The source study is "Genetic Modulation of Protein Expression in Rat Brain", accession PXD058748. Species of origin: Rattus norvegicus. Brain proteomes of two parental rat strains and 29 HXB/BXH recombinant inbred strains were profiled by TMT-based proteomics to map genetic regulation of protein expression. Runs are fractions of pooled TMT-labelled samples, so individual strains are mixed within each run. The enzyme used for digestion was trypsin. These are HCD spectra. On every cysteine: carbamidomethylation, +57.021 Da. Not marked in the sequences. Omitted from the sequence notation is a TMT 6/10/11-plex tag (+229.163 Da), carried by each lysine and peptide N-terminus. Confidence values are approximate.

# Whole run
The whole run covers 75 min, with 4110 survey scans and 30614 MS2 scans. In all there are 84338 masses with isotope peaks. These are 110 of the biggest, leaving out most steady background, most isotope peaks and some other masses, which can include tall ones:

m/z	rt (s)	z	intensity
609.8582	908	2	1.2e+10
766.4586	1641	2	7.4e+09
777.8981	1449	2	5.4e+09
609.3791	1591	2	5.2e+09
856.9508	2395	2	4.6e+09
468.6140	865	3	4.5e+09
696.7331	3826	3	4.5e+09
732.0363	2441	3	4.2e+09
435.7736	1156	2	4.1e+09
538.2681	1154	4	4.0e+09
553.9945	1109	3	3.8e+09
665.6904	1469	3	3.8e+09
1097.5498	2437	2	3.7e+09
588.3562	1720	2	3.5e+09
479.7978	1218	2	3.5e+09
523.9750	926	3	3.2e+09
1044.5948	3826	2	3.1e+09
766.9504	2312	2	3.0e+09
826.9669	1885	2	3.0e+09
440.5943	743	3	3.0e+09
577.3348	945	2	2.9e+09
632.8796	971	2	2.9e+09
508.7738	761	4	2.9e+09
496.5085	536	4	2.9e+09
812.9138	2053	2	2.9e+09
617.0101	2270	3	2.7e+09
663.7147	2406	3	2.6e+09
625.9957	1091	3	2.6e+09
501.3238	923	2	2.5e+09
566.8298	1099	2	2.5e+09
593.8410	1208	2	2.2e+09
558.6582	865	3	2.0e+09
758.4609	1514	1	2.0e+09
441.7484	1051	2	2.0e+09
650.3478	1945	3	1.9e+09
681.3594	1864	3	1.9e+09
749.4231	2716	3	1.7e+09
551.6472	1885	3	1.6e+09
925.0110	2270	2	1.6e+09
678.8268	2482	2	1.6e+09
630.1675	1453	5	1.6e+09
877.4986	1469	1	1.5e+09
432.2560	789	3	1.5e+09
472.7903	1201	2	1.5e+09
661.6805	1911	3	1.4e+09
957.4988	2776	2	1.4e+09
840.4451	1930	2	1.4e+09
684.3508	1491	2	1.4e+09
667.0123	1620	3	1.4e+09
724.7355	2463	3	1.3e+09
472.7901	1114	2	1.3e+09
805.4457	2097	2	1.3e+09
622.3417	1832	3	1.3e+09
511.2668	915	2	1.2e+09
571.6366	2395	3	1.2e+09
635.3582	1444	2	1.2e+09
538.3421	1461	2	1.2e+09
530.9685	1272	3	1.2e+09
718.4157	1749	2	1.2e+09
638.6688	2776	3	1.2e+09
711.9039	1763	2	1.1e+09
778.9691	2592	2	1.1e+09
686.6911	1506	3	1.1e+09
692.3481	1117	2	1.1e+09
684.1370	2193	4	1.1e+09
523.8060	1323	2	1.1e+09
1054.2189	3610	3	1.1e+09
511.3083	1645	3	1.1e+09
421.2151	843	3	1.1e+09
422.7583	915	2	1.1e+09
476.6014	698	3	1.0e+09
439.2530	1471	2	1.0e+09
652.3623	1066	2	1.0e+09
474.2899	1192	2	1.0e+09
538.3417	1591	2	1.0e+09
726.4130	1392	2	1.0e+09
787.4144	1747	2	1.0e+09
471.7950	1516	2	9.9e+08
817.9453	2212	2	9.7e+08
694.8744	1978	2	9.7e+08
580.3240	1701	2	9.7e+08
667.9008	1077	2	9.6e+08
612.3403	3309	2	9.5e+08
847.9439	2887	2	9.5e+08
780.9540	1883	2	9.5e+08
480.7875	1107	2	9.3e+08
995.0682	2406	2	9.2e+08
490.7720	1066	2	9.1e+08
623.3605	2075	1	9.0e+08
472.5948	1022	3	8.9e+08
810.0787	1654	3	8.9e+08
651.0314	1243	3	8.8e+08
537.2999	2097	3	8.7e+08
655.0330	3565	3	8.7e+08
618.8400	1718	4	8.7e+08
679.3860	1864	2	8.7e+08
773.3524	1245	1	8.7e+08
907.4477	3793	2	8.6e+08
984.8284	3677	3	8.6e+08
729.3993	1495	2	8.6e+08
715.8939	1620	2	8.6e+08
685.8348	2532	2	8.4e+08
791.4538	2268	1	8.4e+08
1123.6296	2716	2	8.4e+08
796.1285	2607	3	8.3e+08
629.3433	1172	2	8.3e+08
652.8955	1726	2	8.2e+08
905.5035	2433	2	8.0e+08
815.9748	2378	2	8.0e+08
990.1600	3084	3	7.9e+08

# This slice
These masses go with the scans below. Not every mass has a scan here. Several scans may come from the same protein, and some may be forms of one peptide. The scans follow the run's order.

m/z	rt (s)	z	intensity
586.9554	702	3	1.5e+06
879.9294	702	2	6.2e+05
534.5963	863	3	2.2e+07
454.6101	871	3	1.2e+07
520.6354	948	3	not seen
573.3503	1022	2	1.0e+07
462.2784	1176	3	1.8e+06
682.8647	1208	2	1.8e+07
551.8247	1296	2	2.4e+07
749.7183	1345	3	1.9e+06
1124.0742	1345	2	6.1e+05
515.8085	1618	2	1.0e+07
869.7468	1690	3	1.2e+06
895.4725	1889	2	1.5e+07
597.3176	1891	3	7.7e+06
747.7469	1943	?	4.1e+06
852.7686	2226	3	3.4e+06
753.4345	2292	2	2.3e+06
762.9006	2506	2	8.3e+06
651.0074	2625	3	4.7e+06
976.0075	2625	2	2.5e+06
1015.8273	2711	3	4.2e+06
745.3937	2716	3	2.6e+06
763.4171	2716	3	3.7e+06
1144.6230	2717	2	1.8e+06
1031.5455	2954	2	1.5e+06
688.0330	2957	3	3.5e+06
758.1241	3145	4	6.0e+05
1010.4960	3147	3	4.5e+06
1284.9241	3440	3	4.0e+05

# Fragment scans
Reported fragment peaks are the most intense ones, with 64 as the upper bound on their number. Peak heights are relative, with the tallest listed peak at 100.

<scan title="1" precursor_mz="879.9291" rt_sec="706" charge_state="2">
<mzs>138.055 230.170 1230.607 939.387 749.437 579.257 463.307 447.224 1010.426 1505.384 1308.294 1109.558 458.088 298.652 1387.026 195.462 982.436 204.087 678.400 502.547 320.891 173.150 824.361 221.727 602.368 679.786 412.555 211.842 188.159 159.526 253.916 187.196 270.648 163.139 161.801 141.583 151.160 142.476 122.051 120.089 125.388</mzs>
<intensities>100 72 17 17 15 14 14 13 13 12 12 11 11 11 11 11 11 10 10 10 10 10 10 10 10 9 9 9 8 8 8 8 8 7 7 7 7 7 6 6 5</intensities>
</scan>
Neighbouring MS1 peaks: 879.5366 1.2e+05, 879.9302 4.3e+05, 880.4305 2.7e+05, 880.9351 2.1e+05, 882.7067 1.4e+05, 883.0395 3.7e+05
Peptide matches:
- GCCSSASAAQSSK, fairly confident
Protein: Choline transporter-like protein 1 (Slc44a1, Q8VII6)
Labelled peaks:
230.170  whole tag
939.387  b7
749.437  y5
579.257  a3
463.307  y2
447.224  b2
1010.426  b8
982.436  a8
678.400  y4

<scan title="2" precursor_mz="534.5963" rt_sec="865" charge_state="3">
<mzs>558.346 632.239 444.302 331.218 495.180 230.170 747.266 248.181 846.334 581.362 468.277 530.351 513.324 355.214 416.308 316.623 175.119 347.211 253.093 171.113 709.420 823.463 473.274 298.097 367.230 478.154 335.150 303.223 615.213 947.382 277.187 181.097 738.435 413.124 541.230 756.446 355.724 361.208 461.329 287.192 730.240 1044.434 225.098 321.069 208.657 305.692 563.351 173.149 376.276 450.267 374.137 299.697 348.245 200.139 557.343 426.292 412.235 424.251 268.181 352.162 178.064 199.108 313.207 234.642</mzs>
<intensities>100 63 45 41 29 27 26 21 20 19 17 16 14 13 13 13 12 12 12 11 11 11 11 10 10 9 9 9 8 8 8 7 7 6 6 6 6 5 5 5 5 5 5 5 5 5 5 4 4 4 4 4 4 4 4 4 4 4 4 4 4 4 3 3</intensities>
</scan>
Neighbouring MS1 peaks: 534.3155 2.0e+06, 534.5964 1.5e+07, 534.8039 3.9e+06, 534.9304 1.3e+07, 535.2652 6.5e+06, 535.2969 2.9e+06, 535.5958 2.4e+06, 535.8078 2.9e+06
Peptide matches:
- TINPTVDHCCR, confident
Protein: Afamin (Afm, P36953)
Labelled peaks:
558.346  b3
632.239  y4
444.302  b2
331.218  b1
495.180  y3
230.170  whole tag
747.266  y5
846.334  y6
530.351  a3
416.308  a2
316.623  y4^2
175.119  y1
253.093  internal DH
171.113  internal PT-28
298.097  internal HC
478.154  y3-17
335.150  y2
303.223  a1
615.213  y4-17
947.382  y7
181.097  internal PT-18
738.435  b5-18
413.124  internal DHC
756.446  b5
730.240  y5-17
1044.434  y8
225.098  internal DH-28
321.069  internal CC
374.137  y5^2
426.292  b2-18
352.162  internal VDH
199.108  internal PT

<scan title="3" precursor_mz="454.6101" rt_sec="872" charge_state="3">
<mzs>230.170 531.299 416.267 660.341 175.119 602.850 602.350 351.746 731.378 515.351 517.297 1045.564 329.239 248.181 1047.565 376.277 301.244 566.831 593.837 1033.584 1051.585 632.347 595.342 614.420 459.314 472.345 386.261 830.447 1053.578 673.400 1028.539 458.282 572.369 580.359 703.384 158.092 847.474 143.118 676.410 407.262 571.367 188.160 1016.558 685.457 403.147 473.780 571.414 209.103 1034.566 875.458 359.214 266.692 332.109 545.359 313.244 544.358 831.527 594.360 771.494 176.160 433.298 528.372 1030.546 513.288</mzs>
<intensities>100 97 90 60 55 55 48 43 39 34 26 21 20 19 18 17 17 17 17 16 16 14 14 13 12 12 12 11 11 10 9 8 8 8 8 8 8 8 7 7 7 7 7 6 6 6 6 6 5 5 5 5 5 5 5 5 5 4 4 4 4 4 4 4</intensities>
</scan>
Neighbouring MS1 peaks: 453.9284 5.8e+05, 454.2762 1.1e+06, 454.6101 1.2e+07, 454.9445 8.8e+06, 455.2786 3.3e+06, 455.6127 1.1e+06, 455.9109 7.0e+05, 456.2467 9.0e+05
Peptide matches:
- VSDEAVKR, confident
Protein: Protein phosphatase 1B (Ppm1b, P35815)
Labelled peaks:
230.170  whole tag
531.299  b3
416.267  b2
660.341  b4
175.119  y1
351.746  y4^2
731.378  b5
515.351  y2-17
517.297  y7^2
329.239  b1
301.244  a1
1033.584  y7
632.347  a4
614.420  y3-17
830.447  b6
703.384  a5
158.092  y1-17
407.262  y5-18^2
1016.558  y7-17
685.457  y4-17
403.147  internal SDEA
473.780  y6^2
266.692  y2^2
332.109  internal SDE
831.527  y5
594.360  b7^2
528.372  internal AVK
513.288  b3-18

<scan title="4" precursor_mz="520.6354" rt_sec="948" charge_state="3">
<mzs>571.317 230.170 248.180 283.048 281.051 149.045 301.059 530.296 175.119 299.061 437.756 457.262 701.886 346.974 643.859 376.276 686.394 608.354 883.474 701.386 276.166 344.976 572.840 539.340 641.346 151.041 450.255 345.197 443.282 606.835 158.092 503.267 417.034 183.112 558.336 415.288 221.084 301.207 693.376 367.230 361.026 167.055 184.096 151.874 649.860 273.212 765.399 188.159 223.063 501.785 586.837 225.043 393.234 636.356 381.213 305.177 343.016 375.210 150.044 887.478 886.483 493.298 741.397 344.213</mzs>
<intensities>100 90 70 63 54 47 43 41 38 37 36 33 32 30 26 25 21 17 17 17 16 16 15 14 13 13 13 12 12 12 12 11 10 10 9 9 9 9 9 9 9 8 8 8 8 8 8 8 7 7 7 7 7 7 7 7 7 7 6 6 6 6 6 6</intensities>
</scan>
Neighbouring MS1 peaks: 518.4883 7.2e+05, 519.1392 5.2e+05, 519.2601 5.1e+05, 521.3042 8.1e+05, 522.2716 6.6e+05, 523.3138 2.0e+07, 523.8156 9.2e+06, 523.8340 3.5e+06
Peptide matches:
- DGKDQGINVR, confident
Protein: Epsin-2 (Epn2, Q9Z1Z3)
Labelled peaks:
230.170  whole tag
530.296  b6^2
175.119  y1
437.756  b4^2
643.859  b8^2
686.394  y6
608.354  y9^2
345.197  b1
158.092  y1-17
558.336  y5
501.785  b5^2
586.837  b7^2

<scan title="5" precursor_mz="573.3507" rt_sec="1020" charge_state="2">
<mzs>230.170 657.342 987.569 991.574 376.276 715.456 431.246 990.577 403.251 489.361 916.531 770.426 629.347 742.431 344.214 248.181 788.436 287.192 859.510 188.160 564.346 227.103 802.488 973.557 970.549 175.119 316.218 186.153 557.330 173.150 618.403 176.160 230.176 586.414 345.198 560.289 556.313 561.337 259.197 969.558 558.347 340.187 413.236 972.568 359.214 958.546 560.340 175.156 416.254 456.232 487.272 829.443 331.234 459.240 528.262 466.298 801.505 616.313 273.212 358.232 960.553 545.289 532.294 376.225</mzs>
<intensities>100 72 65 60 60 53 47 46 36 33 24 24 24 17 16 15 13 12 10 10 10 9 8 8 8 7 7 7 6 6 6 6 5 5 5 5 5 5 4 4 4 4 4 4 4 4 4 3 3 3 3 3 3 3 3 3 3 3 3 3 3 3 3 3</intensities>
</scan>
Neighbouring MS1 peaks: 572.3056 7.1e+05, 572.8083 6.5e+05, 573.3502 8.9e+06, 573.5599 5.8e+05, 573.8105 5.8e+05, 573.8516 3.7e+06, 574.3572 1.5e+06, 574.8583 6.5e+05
Peptide matches:
- GGSPEIK, confident
Protein: Microtubule-associated serine/threonine-protein kinase 1 (Mast1, Q810W7)
Labelled peaks:
230.170  whole tag
657.342  b5
376.276  y1
715.456  y4
431.246  b3
403.251  a3
489.361  y2
770.426  b6
629.347  a5
742.431  a6
344.214  b2
287.192  b1
859.510  y6
564.346  precursor-18^2
227.103  internal PE
802.488  y5
316.218  a2
618.403  y3
259.197  a1
340.187  internal PEI
413.236  b3-18
358.232  y4^2

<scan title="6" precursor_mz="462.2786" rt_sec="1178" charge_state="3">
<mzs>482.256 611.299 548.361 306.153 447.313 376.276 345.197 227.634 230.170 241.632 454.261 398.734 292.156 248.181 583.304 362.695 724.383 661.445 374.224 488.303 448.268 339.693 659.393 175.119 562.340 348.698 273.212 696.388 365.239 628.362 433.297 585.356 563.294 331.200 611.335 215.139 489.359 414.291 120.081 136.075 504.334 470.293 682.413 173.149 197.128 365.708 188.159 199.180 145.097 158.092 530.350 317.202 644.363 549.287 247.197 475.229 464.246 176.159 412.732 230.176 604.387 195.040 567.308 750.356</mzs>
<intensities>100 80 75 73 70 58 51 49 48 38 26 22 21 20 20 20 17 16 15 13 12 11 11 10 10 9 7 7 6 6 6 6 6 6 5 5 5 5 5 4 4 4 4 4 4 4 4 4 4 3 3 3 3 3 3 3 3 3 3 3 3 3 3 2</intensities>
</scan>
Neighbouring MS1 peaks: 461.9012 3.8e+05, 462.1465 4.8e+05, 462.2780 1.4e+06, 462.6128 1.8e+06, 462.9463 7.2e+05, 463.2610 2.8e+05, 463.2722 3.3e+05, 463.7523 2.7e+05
Peptide matches:
- DHELITAK, confident
Protein: SP100 nuclear antigen (Sp100, A0A8I6GKN6)
Labelled peaks:
482.256  b2
611.299  b3
548.361  y3
306.153  b3^2
447.313  y2
376.276  y1
345.197  b1
230.170  whole tag
241.632  b2^2
454.261  a2
583.304  a3
362.695  b4^2
724.383  b4
661.445  y4
696.388  a4
215.139  internal IT
197.128  internal IT-18
530.350  y3-18
317.202  a1
464.246  b2-18

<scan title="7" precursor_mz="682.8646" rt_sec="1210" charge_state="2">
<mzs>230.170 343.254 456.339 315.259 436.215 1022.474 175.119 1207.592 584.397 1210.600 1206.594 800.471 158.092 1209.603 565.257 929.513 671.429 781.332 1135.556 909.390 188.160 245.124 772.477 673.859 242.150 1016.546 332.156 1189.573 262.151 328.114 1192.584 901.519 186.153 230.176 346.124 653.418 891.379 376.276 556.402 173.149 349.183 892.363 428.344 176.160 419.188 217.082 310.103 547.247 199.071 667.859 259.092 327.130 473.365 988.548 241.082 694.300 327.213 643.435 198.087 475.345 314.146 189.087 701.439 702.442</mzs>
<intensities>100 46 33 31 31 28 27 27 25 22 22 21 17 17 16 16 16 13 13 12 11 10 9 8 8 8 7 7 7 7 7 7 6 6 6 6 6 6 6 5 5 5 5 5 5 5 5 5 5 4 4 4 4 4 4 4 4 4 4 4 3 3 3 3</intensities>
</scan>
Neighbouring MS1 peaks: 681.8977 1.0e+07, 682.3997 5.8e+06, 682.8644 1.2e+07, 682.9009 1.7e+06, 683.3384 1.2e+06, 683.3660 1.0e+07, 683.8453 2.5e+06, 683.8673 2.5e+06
Peptide matches:
- LLQSEESSSR, confident
Protein: Cytoskeleton-associated protein 4 (Ckap4, D3ZH41)
Labelled peaks:
230.170  whole tag
343.254  b1
456.339  b2
315.259  a1
436.215  y4
1022.474  y9
175.119  y1
584.397  b3
800.471  b5
158.092  y1-17
565.257  y5
929.513  b6
671.429  b4
781.332  y7
909.390  y8
245.124  y2-17
772.477  a5
673.859  precursor-18^2
242.150  internal LQ
1016.546  b7
332.156  y3-17
262.151  y2
328.114  internal SEE-18
901.519  a6
346.124  internal SEE
653.418  b4-18
891.379  y8-18
556.402  a3
349.183  y3
892.363  y8-17
428.344  a2
419.188  y4-17
217.082  internal SE
547.247  y5-18
199.071  internal SE-18
259.092  internal EE
988.548  a7
241.082  internal EE-18
694.300  y6
643.435  a4
189.087  internal SE-28

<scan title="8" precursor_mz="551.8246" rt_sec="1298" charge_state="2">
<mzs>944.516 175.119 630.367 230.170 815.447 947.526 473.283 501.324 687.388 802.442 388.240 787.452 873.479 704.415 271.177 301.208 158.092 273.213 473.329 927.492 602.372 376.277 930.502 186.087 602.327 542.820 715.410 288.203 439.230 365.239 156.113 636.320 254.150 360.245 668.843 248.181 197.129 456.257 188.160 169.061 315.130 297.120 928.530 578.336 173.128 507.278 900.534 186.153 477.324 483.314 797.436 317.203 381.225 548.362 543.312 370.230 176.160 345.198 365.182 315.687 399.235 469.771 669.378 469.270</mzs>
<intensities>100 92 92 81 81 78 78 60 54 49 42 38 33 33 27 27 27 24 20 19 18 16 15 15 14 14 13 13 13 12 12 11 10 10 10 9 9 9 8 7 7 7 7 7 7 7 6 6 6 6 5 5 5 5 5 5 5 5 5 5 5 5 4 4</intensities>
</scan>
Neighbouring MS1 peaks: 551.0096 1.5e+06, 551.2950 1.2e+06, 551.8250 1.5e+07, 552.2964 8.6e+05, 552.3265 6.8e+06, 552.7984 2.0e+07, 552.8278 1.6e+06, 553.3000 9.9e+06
Peptide matches:
- ASLEGQLR, confident
Protein: Rab GTPase-binding effector protein 2 (Rabep2, Q62835)
Labelled peaks:
175.119  y1
630.367  b4
230.170  whole tag
815.447  b6
473.283  y4
501.324  b3
687.388  b5
802.442  y7
388.240  b2
787.452  a6
271.177  y2-17
301.208  b1
158.092  y1-17
273.213  a1
473.329  a3
602.372  a4
186.087  internal GQ
602.327  y5
542.820  precursor-18^2
715.410  y6
288.203  y2
360.245  a2
456.257  y4-17
315.130  internal EGQ
297.120  internal EGQ-18
928.530  b7
900.534  a7
483.314  b3-18
797.436  b6-18
543.312  precursor-17^2
370.230  b2-18
399.235  y3-17
669.378  b5-18

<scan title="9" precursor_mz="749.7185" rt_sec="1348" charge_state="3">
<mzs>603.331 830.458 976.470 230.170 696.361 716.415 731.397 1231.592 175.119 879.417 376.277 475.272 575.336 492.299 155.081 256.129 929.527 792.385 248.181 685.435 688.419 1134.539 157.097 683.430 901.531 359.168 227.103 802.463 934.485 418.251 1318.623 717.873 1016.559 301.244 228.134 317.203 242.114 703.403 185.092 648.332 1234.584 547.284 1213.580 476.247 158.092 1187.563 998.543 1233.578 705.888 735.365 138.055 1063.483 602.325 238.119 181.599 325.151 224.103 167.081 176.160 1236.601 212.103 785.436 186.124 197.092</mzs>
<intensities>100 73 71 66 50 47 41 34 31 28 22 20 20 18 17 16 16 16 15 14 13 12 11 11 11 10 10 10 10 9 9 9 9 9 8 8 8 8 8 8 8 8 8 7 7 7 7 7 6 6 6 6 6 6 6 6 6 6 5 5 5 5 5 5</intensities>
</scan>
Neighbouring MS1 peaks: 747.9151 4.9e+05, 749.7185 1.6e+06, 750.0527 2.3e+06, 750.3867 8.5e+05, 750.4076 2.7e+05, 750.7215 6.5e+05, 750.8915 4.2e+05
Peptide matches:
- STGQLNVSPGTPSGSTATAER, confident
Protein: Furry-like protein (Fry, C0IXW6)
Labelled peaks:
603.331  b4
830.458  b6
976.470  y10
230.170  whole tag
716.415  b5
1231.592  y13
175.119  y1
879.417  y9
475.272  b3
575.336  a4
155.081  internal PG
256.129  internal PGT
929.527  b7
792.385  y8
688.419  a5
1134.539  y12
157.097  internal SP-28
901.531  a7
802.463  a6
418.251  b2
1318.623  y14
1016.559  b8
228.134  internal LN
317.203  b1
242.114  internal SPG
185.092  internal SP
648.332  y6
547.284  y5
1213.580  y13-18
476.247  y4
158.092  y1-17
998.543  b8-18
735.365  y7
238.119  internal PGT-18
224.103  internal SPG-18
167.081  internal SP-18

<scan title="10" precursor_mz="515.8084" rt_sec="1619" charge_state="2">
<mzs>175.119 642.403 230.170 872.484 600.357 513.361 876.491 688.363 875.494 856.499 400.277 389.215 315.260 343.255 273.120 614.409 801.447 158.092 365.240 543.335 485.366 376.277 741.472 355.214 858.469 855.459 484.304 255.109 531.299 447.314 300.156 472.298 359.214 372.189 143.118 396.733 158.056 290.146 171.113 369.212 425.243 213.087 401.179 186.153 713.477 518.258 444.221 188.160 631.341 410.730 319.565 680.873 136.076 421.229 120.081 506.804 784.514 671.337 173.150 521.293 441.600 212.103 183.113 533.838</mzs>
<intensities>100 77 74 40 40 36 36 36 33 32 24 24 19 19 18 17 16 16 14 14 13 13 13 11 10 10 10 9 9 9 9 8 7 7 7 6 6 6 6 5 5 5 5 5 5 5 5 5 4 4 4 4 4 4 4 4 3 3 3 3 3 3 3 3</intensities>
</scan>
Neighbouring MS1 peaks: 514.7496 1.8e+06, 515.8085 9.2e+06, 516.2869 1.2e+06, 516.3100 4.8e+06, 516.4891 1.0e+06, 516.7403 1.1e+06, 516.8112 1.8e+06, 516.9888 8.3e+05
Peptide matches:
- IGLEVDR, confident
Protein: YTH domain-containing protein 1 (Ythdc1, Q9QY02)
Labelled peaks:
175.119  y1
642.403  b4
230.170  whole tag
513.361  b3
688.363  y6
856.499  b6
400.277  b2
389.215  y3
315.260  a1
343.255  b1
273.120  y2-17
614.409  a4
158.092  y1-17
485.366  a3
741.472  b5
300.156  internal GLE
372.189  y3-17
143.118  internal GL-28
290.146  y2
171.113  internal GL
713.477  a5
518.258  y4
631.341  y5
506.804  precursor-18^2
671.337  y6-17

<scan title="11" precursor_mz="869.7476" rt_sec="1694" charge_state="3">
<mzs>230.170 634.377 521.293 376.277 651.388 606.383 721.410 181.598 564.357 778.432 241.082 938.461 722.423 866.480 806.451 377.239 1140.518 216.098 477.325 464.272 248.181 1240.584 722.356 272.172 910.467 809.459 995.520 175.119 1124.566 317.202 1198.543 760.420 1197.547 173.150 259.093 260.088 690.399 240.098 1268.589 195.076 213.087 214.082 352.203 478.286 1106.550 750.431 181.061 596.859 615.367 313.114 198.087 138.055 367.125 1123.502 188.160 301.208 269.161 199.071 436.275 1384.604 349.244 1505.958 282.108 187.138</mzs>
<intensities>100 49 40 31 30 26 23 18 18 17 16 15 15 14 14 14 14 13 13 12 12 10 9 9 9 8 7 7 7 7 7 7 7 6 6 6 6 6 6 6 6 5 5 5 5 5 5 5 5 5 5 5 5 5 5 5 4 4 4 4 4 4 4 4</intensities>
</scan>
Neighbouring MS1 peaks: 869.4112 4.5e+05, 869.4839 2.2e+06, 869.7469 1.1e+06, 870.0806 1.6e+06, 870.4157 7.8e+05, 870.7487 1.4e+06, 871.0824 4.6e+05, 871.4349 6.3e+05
Peptide matches:
- FSGISGCSDGASQEEGSASSTK, confident
Protein: RPTOR independent companion of MTOR, complex 2 (Rictor, A0A8I5ZNG4)
Labelled peaks:
230.170  whole tag
634.377  b4
521.293  b3
376.277  y1
651.388  y4
606.383  a4
721.410  b5
564.357  y3
778.432  b6
241.082  internal EE-18
938.461  b7
722.423  y5
866.480  y7
377.239  b1
1140.518  b9
216.098  internal SQ
477.325  y2
464.272  b2
1240.584  a11
910.467  a7
809.459  y6
995.520  y8
1124.566  y9
1198.543  b10+i
760.420  b6-18
1197.547  b10
259.093  internal EE
260.088  internal SDG
1268.589  b11
1106.550  y9-18
198.087  internal SQ-18
436.275  a2
349.244  a1

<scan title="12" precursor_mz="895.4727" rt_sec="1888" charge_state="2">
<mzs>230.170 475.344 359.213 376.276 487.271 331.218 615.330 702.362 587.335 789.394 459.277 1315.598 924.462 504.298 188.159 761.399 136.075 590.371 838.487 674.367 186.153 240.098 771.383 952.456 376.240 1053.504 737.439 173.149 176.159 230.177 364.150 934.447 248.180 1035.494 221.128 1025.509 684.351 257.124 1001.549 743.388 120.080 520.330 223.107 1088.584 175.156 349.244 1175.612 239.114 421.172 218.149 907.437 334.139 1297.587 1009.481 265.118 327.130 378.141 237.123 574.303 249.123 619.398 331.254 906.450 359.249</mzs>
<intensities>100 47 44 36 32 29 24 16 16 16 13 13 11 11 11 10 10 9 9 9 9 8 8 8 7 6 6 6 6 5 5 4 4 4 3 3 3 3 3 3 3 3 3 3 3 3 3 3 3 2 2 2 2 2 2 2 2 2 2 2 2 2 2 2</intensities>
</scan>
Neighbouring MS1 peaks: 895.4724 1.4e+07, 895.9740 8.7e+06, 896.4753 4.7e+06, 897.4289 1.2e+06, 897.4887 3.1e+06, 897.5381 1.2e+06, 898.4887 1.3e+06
Peptide matches:
- EQQSSYTFDVK, confident
Protein: Protocadherin 9 (Pcdh9, A0A8I5ZK96)
Labelled peaks:
230.170  whole tag
475.344  y2
359.213  b1
376.276  y1
487.271  b2
331.218  a1
615.330  b3
702.362  b4
587.335  a3
789.394  b5
459.277  a2
1315.598  b9
924.462  a6
761.399  a5
136.075  immonium Y
590.371  y3
838.487  y5
674.367  a4
771.383  b5-18
952.456  b6
1053.504  b7
737.439  y4
364.150  internal TFD
934.447  b6-18
1035.494  b7-18
221.128  internal TF-28
1025.509  a7
684.351  b4-18
257.124  internal QQ
1001.549  y6
120.080  immonium F
1088.584  y7
1175.612  y8
1297.587  b9-18
265.118  internal YT
237.123  internal YT-28
249.123  internal TF
359.249  y1-17

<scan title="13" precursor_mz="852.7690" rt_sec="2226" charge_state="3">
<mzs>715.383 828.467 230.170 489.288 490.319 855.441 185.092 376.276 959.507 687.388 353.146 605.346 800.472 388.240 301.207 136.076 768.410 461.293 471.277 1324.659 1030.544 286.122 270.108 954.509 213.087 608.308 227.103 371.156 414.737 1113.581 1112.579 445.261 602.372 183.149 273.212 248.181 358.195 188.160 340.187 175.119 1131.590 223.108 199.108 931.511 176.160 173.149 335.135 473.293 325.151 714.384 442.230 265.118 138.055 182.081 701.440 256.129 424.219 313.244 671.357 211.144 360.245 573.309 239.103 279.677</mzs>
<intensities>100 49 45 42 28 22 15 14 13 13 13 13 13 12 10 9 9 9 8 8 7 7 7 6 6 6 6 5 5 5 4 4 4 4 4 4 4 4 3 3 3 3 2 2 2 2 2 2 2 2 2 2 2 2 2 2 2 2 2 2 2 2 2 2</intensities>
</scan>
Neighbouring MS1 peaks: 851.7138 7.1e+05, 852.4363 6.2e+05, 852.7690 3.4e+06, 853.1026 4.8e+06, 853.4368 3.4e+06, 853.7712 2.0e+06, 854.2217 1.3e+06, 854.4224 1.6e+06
Peptide matches:
- ASTPEIMATTPDGTVSYDNK, confident
Protein: Furry-like protein (Fry, C0IXW6)
Labelled peaks:
715.383  b5
828.467  b6
230.170  whole tag
489.288  b3
490.319  y2
855.441  y5
185.092  internal PD-28
376.276  y1
959.507  b7
687.388  a5
605.346  y3
800.472  a6
388.240  b2
301.207  b1
136.076  immonium Y
768.410  y4
461.293  a3
471.277  b3-18
1324.659  y10
1030.544  b8
270.108  internal PDG
954.509  y6
213.087  internal PD
227.103  internal PE
371.156  internal TPDG
1113.581  b9-18
1112.579  y8
273.212  a1
340.187  internal PEI
1131.590  b9
199.108  internal TP
931.511  a7
473.293  y2-17
360.245  a2

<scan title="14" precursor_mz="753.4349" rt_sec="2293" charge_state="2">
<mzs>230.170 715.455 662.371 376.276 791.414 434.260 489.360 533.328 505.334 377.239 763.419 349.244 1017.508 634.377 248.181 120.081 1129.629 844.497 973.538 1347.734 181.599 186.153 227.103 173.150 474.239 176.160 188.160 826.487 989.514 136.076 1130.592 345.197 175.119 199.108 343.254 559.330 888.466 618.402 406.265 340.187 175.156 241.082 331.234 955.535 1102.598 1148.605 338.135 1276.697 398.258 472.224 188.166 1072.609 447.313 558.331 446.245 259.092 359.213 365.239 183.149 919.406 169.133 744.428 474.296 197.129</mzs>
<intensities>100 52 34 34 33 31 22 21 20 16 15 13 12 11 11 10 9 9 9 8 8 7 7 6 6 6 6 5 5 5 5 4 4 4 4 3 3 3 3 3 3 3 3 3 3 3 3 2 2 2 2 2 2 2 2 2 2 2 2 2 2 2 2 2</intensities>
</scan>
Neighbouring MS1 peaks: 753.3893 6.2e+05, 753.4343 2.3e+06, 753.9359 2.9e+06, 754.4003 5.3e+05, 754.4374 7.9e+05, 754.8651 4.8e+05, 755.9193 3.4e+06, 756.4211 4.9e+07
Peptide matches:
- FGVEEPELK, confident
Protein: Protocadherin gamma a2 (Pcdhga2, A0A9K3Y704)
Labelled peaks:
230.170  whole tag
715.455  y4
662.371  b4
376.276  y1
791.414  b5
434.260  b2
489.360  y2
533.328  b3
505.334  a3
377.239  b1
763.419  a5
349.244  a1
1017.508  b7
634.377  a4
120.081  immonium F
1129.629  y8
844.497  y5
973.538  y6
227.103  internal EP
826.487  y5-18
989.514  a7
1130.592  b8
199.108  internal EP-28
888.466  b6
618.402  y3
406.265  a2
340.187  internal PEL
241.082  internal EE-18
955.535  y6-18
1102.598  a8
1072.609  y7
259.092  internal EE
744.428  precursor-18^2

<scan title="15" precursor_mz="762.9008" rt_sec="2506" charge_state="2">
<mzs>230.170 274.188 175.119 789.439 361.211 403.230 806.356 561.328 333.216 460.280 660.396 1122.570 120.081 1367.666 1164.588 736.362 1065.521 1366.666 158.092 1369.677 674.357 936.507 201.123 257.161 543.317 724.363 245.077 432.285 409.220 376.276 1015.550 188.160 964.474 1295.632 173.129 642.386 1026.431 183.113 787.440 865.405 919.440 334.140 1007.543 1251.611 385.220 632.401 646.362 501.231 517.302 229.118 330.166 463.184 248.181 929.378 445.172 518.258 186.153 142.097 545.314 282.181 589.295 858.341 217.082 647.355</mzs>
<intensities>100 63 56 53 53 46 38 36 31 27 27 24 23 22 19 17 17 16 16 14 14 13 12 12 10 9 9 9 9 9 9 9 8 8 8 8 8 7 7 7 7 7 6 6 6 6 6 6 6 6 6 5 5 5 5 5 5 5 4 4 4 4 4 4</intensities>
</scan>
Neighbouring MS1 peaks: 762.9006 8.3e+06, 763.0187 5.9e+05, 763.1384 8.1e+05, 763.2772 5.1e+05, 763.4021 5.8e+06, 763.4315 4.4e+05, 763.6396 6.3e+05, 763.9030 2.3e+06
Peptide matches:
- MVTVEFADEVR, confident
Protein: FERM domain containing kindlin 2 (Fermt2, A0A8I6G699)
Labelled peaks:
230.170  whole tag
274.188  y2
175.119  y1
789.439  b5
361.211  b1
403.230  y3
561.328  b3
333.216  a1
460.280  b2
660.396  b4
1122.570  b8
120.081  immonium F
1164.588  y10
736.362  y6
1065.521  y9
158.092  y1-17
936.507  b6
201.123  internal VT
257.161  y2-17
543.317  b3-18
245.077  internal DE
432.285  a2
964.474  y8
173.129  internal VT-28
642.386  b4-18
183.113  internal VT-18
865.405  y7
334.140  internal FAD
1007.543  b7
1251.611  b9
385.220  y3-18
632.401  a4
501.231  y4-17
229.118  internal VE
330.166  internal TVE
463.184  internal EFAD
518.258  y4
589.295  y5
217.082  internal DE-28

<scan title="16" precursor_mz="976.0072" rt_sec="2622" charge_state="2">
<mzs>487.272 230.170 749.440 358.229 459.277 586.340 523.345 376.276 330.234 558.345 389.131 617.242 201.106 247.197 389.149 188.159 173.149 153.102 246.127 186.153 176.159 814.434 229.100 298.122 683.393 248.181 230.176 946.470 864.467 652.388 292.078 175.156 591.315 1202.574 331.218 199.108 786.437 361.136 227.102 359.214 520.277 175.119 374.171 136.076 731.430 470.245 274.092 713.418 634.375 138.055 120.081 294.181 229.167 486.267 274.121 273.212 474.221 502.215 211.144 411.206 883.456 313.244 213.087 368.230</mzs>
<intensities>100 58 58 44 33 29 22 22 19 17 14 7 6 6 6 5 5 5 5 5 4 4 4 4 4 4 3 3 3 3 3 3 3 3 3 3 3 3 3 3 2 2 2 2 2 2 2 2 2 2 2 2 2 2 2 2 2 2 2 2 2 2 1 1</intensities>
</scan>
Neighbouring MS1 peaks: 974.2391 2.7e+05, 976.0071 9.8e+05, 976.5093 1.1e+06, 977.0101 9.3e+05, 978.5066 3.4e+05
Peptide matches:
- QEVPMCIDPEFK, confident
Protein: Constitutive coactivator of peroxisome proliferator-activated receptor gamma (Fam120b, A0A0G2K8J8)
Labelled peaks:
487.272  b2
230.170  whole tag
749.440  y4
358.229  b1
459.277  a2
586.340  b3
523.345  y2
376.276  y1
330.234  a1
558.345  a3
389.131  internal PMC
617.242  internal PMCID
201.106  internal PM-28
389.149  internal CID
246.127  internal CI-28
814.434  b5
229.100  internal PM
683.393  b4
864.467  y5
652.388  y3
292.078  internal MC
1202.574  b8
199.108  internal PE-28
786.437  a5
227.102  internal PE
374.171  internal PEF
731.430  y4-18
470.245  b2-17
634.375  y3-18
120.081  immonium F
274.121  internal CI
502.215  internal PMCI
213.087  internal DP

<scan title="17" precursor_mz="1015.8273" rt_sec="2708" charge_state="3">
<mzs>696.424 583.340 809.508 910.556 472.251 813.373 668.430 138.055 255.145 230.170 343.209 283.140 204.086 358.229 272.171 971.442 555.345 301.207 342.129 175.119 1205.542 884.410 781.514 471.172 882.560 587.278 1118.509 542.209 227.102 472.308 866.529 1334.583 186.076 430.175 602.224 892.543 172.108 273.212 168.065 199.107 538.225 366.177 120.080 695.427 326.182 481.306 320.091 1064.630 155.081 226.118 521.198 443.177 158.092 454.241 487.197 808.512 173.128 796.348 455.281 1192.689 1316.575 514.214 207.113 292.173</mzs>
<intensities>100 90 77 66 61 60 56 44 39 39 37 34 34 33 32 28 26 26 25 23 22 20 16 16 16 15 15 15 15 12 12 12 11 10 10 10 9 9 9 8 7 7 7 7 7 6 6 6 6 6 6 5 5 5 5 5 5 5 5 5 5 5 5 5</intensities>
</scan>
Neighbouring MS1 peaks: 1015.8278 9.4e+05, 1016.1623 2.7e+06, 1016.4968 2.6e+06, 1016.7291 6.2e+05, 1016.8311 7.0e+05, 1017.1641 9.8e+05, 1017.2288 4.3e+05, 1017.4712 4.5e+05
Peptide matches:
- AGPQLLTPGQM[Oxidation]GDSLESFSAPEDEAPR, confident
Protein: Phosphatase and actin regulator 2 (Phactr2, P62025)
Labelled peaks:
696.424  b5
583.340  b4
809.508  b6
910.556  b7
472.251  y4
813.373  y7
668.430  a5
255.145  y2-17
230.170  whole tag
343.209  y3
283.140  internal GPQ
358.229  b2
272.171  y2
971.442  y9
555.345  a4
301.207  b1
342.129  internal PED
175.119  y1
1205.542  y11
884.410  y8
781.514  a6
471.172  internal PEDE
882.560  a7
587.278  y5
1118.509  y10
542.209  internal PEDEA
227.102  internal PE
1334.583  y12
430.175  internal PGQM[Oxidation]
602.224  internal PGQM[Oxidation]GD
892.543  b7-18
172.108  y3^2
273.212  a1
199.107  internal TP
120.080  immonium F
326.182  y3-17
320.091  internal M[Oxidation]GD
1064.630  b9
155.081  internal GP
226.118  internal PQ
158.092  y1-17
454.241  y4-18
487.197  internal PGQM[Oxidation]G
796.348  y7-17
455.281  b3
1192.689  b10
1316.575  y12-18

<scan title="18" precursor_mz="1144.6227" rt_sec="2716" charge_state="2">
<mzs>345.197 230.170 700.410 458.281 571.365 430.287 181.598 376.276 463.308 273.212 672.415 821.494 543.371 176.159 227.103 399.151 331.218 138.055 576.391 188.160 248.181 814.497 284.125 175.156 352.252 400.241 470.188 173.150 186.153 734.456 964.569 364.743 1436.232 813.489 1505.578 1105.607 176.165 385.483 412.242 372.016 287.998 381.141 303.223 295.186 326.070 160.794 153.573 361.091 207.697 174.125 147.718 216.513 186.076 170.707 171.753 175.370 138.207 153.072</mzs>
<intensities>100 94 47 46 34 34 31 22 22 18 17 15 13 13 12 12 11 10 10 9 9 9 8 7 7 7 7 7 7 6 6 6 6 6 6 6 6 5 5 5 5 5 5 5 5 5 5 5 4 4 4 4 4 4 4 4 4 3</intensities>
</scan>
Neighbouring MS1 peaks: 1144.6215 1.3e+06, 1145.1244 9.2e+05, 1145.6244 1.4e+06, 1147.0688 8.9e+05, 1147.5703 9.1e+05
Peptide matches:
- DILELGGPEGDAASGTISK, confident
Protein: DNA methyltransferase 1-associated protein 1 (Dmap1, F7FQE3)
Labelled peaks:
345.197  b1
230.170  whole tag
700.410  b4
458.281  b2
571.365  b3
430.287  a2
376.276  y1
463.308  y2
672.415  a4
821.494  y6
543.371  a3
227.103  internal PE
399.151  internal PEGD
576.391  y3
284.125  internal GPE
470.188  internal PEGDA
734.456  y5
813.489  b5

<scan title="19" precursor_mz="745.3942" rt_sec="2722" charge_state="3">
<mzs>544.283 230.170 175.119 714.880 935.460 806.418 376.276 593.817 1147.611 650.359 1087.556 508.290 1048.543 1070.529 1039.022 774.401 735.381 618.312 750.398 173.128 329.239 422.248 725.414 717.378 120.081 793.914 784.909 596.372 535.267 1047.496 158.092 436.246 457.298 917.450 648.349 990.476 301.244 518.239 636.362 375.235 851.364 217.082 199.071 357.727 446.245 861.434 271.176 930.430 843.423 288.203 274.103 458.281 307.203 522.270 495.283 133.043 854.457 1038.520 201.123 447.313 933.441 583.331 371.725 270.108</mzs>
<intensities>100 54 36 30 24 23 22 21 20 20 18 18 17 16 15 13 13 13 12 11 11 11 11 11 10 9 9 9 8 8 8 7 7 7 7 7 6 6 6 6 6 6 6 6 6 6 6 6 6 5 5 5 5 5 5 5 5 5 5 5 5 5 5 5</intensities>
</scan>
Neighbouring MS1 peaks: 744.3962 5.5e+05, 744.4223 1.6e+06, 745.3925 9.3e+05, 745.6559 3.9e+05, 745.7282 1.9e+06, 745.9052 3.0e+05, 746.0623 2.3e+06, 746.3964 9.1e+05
Peptide matches:
- VQREETDVLEASLCSLR, confident
Protein: Rab GTPase-binding effector protein 2 (Rabep2, Q62835)
Labelled peaks:
544.283  b7^2
230.170  whole tag
175.119  y1
714.880  b10^2
935.460  y8
806.418  y7
593.817  b8^2
1147.611  y10
650.359  b9^2
1087.556  b7
1048.543  y9
1070.529  b7-17
735.381  y6
750.398  b11^2
173.128  internal SL-28
329.239  b1
725.414  b4-17
793.914  b12^2
784.909  b12-18^2
596.372  b3-17
535.267  y4
158.092  y1-17
436.246  b5^2
457.298  b2
917.450  y8-18
648.349  y5
301.244  a1
518.239  y4-17
375.235  y3
217.082  internal TD
199.071  internal TD-18
271.176  y2-17
288.203  y2
307.203  b3^2
133.043  immonium C(cam)
854.457  b5-17
201.123  internal SL
371.725  b4^2

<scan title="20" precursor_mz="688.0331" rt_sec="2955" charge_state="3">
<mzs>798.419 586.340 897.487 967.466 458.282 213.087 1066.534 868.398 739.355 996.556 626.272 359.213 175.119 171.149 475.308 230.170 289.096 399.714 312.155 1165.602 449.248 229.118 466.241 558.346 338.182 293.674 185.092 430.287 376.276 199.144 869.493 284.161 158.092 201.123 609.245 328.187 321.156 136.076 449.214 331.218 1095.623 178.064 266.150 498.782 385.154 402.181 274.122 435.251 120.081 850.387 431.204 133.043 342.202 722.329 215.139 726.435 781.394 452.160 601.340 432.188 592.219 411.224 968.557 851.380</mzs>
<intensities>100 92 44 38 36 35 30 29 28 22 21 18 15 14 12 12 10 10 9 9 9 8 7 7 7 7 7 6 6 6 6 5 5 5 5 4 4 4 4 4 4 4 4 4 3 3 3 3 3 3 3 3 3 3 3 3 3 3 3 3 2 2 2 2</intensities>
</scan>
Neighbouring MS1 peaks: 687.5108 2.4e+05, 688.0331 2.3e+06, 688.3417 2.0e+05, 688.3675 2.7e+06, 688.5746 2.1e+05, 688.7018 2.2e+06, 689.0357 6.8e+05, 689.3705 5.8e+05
Peptide matches:
- EVQPDVVVVELCQYR, confident
Protein: TraB domain containing (Trabd, A0ABK0M1Y9)
Labelled peaks:
798.419  b5
586.340  b3
897.487  b6
967.466  y7
458.282  b2
213.087  internal PD
1066.534  y8
868.398  y6
739.355  y5
996.556  b7
626.272  y4
359.213  b1
175.119  y1
171.149  internal VV-28
230.170  whole tag
289.096  internal CQ
312.155  internal PDV
1165.602  y9
229.118  internal VE
466.241  y3
558.346  a3
338.182  y2
185.092  internal PD-28
430.287  a2
199.144  internal VV
869.493  a6
158.092  y1-17
201.123  internal VE-28
609.245  y4-17
328.187  internal VVE
321.156  y2-17
136.076  immonium Y
449.214  y3-17
331.218  a1
1095.623  b8
402.181  internal LCQ
274.122  internal LC
850.387  y6-18
133.043  immonium C(cam)
342.202  internal VEL
722.329  y5-17
781.394  b5-17
452.160  internal CQY
411.224  internal PDVV
968.557  a7

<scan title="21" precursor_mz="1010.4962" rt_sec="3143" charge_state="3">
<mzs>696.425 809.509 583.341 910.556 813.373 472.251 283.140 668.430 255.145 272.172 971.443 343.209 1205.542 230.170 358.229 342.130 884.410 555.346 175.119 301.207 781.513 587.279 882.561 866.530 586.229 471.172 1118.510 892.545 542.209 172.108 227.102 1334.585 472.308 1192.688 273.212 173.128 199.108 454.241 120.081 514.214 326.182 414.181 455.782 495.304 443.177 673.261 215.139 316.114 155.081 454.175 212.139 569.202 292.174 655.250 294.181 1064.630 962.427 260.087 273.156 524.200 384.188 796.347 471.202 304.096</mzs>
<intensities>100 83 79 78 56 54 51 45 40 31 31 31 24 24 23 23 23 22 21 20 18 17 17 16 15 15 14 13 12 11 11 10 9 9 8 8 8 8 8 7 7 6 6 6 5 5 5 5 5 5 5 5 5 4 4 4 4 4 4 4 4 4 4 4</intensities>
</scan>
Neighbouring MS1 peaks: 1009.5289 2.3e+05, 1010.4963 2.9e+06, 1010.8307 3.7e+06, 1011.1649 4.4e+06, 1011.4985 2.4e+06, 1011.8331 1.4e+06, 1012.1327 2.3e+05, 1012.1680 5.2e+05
Compared with scan 17, the neutral mass is about 15.99 Da lighter. The peaks in common include that scan's y4, y5, y7, y8, y9, y10, y11 and y12.
Peptide matches:
- AGPQLLTPGQMGDSLESFSAPEDEAPR, confident
Protein: Phosphatase and actin regulator 2 (Phactr2, P62025)
Labelled peaks:
696.425  b5
809.509  b6
583.341  b4
910.556  b7
813.373  y7
472.251  y4
283.140  internal GPQ
668.430  a5
255.145  y2-17
272.172  y2
971.443  y9
343.209  y3
1205.542  y11
230.170  whole tag
358.229  b2
342.130  internal PED
884.410  y8
555.346  a4
175.119  y1
301.207  b1
781.513  a6
587.279  y5
882.561  a7
586.229  internal PGQMGD
471.172  internal PEDE
1118.510  y10
892.545  b7-18
542.209  internal PEDEA
172.108  y3^2
227.102  internal PE
1334.585  y12
1192.688  b10
273.212  a1
199.108  internal TP
454.241  y4-18
120.081  immonium F
326.182  y3-17
414.181  internal PGQM
215.139  internal LT
316.114  internal DEA
155.081  internal GP
1064.630  b9
260.087  internal GDS
384.188  internal TPGQ
796.347  y7-17
471.202  internal PGQMG
304.096  internal MGD

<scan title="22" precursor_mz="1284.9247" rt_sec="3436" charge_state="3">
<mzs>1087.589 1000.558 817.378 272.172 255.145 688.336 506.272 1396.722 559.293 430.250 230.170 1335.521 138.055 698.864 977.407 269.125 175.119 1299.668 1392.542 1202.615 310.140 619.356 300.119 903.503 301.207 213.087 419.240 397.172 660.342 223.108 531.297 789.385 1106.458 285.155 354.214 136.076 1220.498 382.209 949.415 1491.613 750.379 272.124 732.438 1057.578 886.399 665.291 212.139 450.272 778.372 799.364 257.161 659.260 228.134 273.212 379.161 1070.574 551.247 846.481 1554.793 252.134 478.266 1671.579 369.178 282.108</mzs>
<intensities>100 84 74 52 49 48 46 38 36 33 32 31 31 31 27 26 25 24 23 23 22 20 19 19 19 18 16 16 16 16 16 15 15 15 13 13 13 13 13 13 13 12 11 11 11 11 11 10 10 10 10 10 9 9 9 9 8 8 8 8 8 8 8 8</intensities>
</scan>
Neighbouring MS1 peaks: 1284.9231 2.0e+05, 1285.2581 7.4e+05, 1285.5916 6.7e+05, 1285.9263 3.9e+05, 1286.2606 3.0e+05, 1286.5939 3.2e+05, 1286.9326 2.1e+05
Peptide matches:
- AEEEECENDGVGGGLLCSYGTPPDSPGNLLSFPR, confident
Protein: Phosphatidylinositol 5-phosphate 4-kinase type-2 beta (Pip4k2b, O88377)
Labelled peaks:
1087.589  y10
1000.558  y9
817.378  b5
272.172  y2
255.145  y2-17
688.336  b4
506.272  y4
1396.722  y13
559.293  b3
430.250  b2
230.170  whole tag
1335.521  b9
698.864  y13^2
977.407  b6
269.125  internal PGN
175.119  y1
1299.668  y12
1392.542  b10
1202.615  y11
310.140  internal PPD
619.356  y5
300.119  internal PDS
903.503  y8
301.207  b1
213.087  internal PD
419.240  y3
397.172  internal PPDS
660.342  a4
531.297  a3
789.385  a5
1106.458  b7
285.155  internal GNL
136.076  immonium Y
1220.498  b8
382.209  internal PGNL
949.415  a6
1491.613  b11
272.124  internal DGV
732.438  y6
799.364  b5-18
228.134  internal NL
273.212  a1
551.247  internal PPDSPG
846.481  y7
1554.793  y15
282.108  internal PDS-18

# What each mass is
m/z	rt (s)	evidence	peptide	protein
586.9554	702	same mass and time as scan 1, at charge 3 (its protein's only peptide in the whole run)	GCCSSASAAQSSK	Slc44a1 (rests on one peptide)
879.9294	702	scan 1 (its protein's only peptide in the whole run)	GCCSSASAAQSSK	Slc44a1 (rests on one peptide)
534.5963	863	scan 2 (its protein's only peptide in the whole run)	TINPTVDHCCR	Afm (rests on one peptide)
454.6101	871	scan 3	VSDEAVKR	Ppm1b
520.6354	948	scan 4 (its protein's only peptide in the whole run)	DGKDQGINVR	Epn2 (rests on one peptide)
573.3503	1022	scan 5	GGSPEIK	Mast1
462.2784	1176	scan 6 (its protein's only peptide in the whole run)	DHELITAK	Sp100 (rests on one peptide)
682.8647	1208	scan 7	LLQSEESSSR	Ckap4
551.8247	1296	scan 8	ASLEGQLR	Rabep2
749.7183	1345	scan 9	STGQLNVSPGTPSGSTATAER	Fry
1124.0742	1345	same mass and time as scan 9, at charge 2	STGQLNVSPGTPSGSTATAER	Fry
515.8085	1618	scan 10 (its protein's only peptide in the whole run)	IGLEVDR	Ythdc1 (rests on one peptide)
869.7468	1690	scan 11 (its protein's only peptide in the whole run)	FSGISGCSDGASQEEGSASSTK	Rictor (rests on one peptide)
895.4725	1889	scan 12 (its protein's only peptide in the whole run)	EQQSSYTFDVK	Pcdh9 (rests on one peptide)
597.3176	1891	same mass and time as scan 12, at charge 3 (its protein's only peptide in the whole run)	EQQSSYTFDVK	Pcdh9 (rests on one peptide)
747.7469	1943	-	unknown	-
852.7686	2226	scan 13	ASTPEIMATTPDGTVSYDNK	Fry
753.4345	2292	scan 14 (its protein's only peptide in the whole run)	FGVEEPELK	Pcdhga2 (rests on one peptide)
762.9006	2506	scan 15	MVTVEFADEVR	Fermt2
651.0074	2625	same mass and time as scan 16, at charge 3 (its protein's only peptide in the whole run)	QEVPMCIDPEFK	Fam120b (rests on one peptide)
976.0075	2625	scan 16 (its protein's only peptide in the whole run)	QEVPMCIDPEFK	Fam120b (rests on one peptide)
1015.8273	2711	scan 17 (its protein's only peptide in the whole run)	AGPQLLTPGQM[Oxidation]GDSLESFSAPEDEAPR	Phactr2 (rests on one peptide)
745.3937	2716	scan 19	VQREETDVLEASLCSLR	Rabep2
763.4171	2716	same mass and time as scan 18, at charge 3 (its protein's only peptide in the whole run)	DILELGGPEGDAASGTISK	Dmap1 (rests on one peptide)
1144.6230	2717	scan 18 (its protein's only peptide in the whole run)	DILELGGPEGDAASGTISK	Dmap1 (rests on one peptide)
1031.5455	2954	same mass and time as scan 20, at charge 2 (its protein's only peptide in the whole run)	EVQPDVVVVELCQYR	Trabd (rests on one peptide)
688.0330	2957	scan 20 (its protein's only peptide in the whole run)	EVQPDVVVVELCQYR	Trabd (rests on one peptide)
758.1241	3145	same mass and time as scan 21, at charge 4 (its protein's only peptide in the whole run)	AGPQLLTPGQMGDSLESFSAPEDEAPR	Phactr2 (rests on one peptide)
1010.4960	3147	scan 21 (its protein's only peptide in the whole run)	AGPQLLTPGQMGDSLESFSAPEDEAPR	Phactr2 (rests on one peptide)
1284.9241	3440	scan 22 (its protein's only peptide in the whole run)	AEEEECENDGVGGGLLCSYGTPPDSPGNLLSFPR	Pip4k2b (rests on one peptide)

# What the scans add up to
- Scans 8 and 19: 2 peptides of Rab GTPase-binding effector protein 2 (Rabep2, Q62835). These scans cover residues 446-470 of its 554 residues.
- Scans 9 and 13: 2 peptides of Furry-like protein (Fry, C0IXW6). These scans cover residues 937-956 and 1954-1974 of its 3011 residues.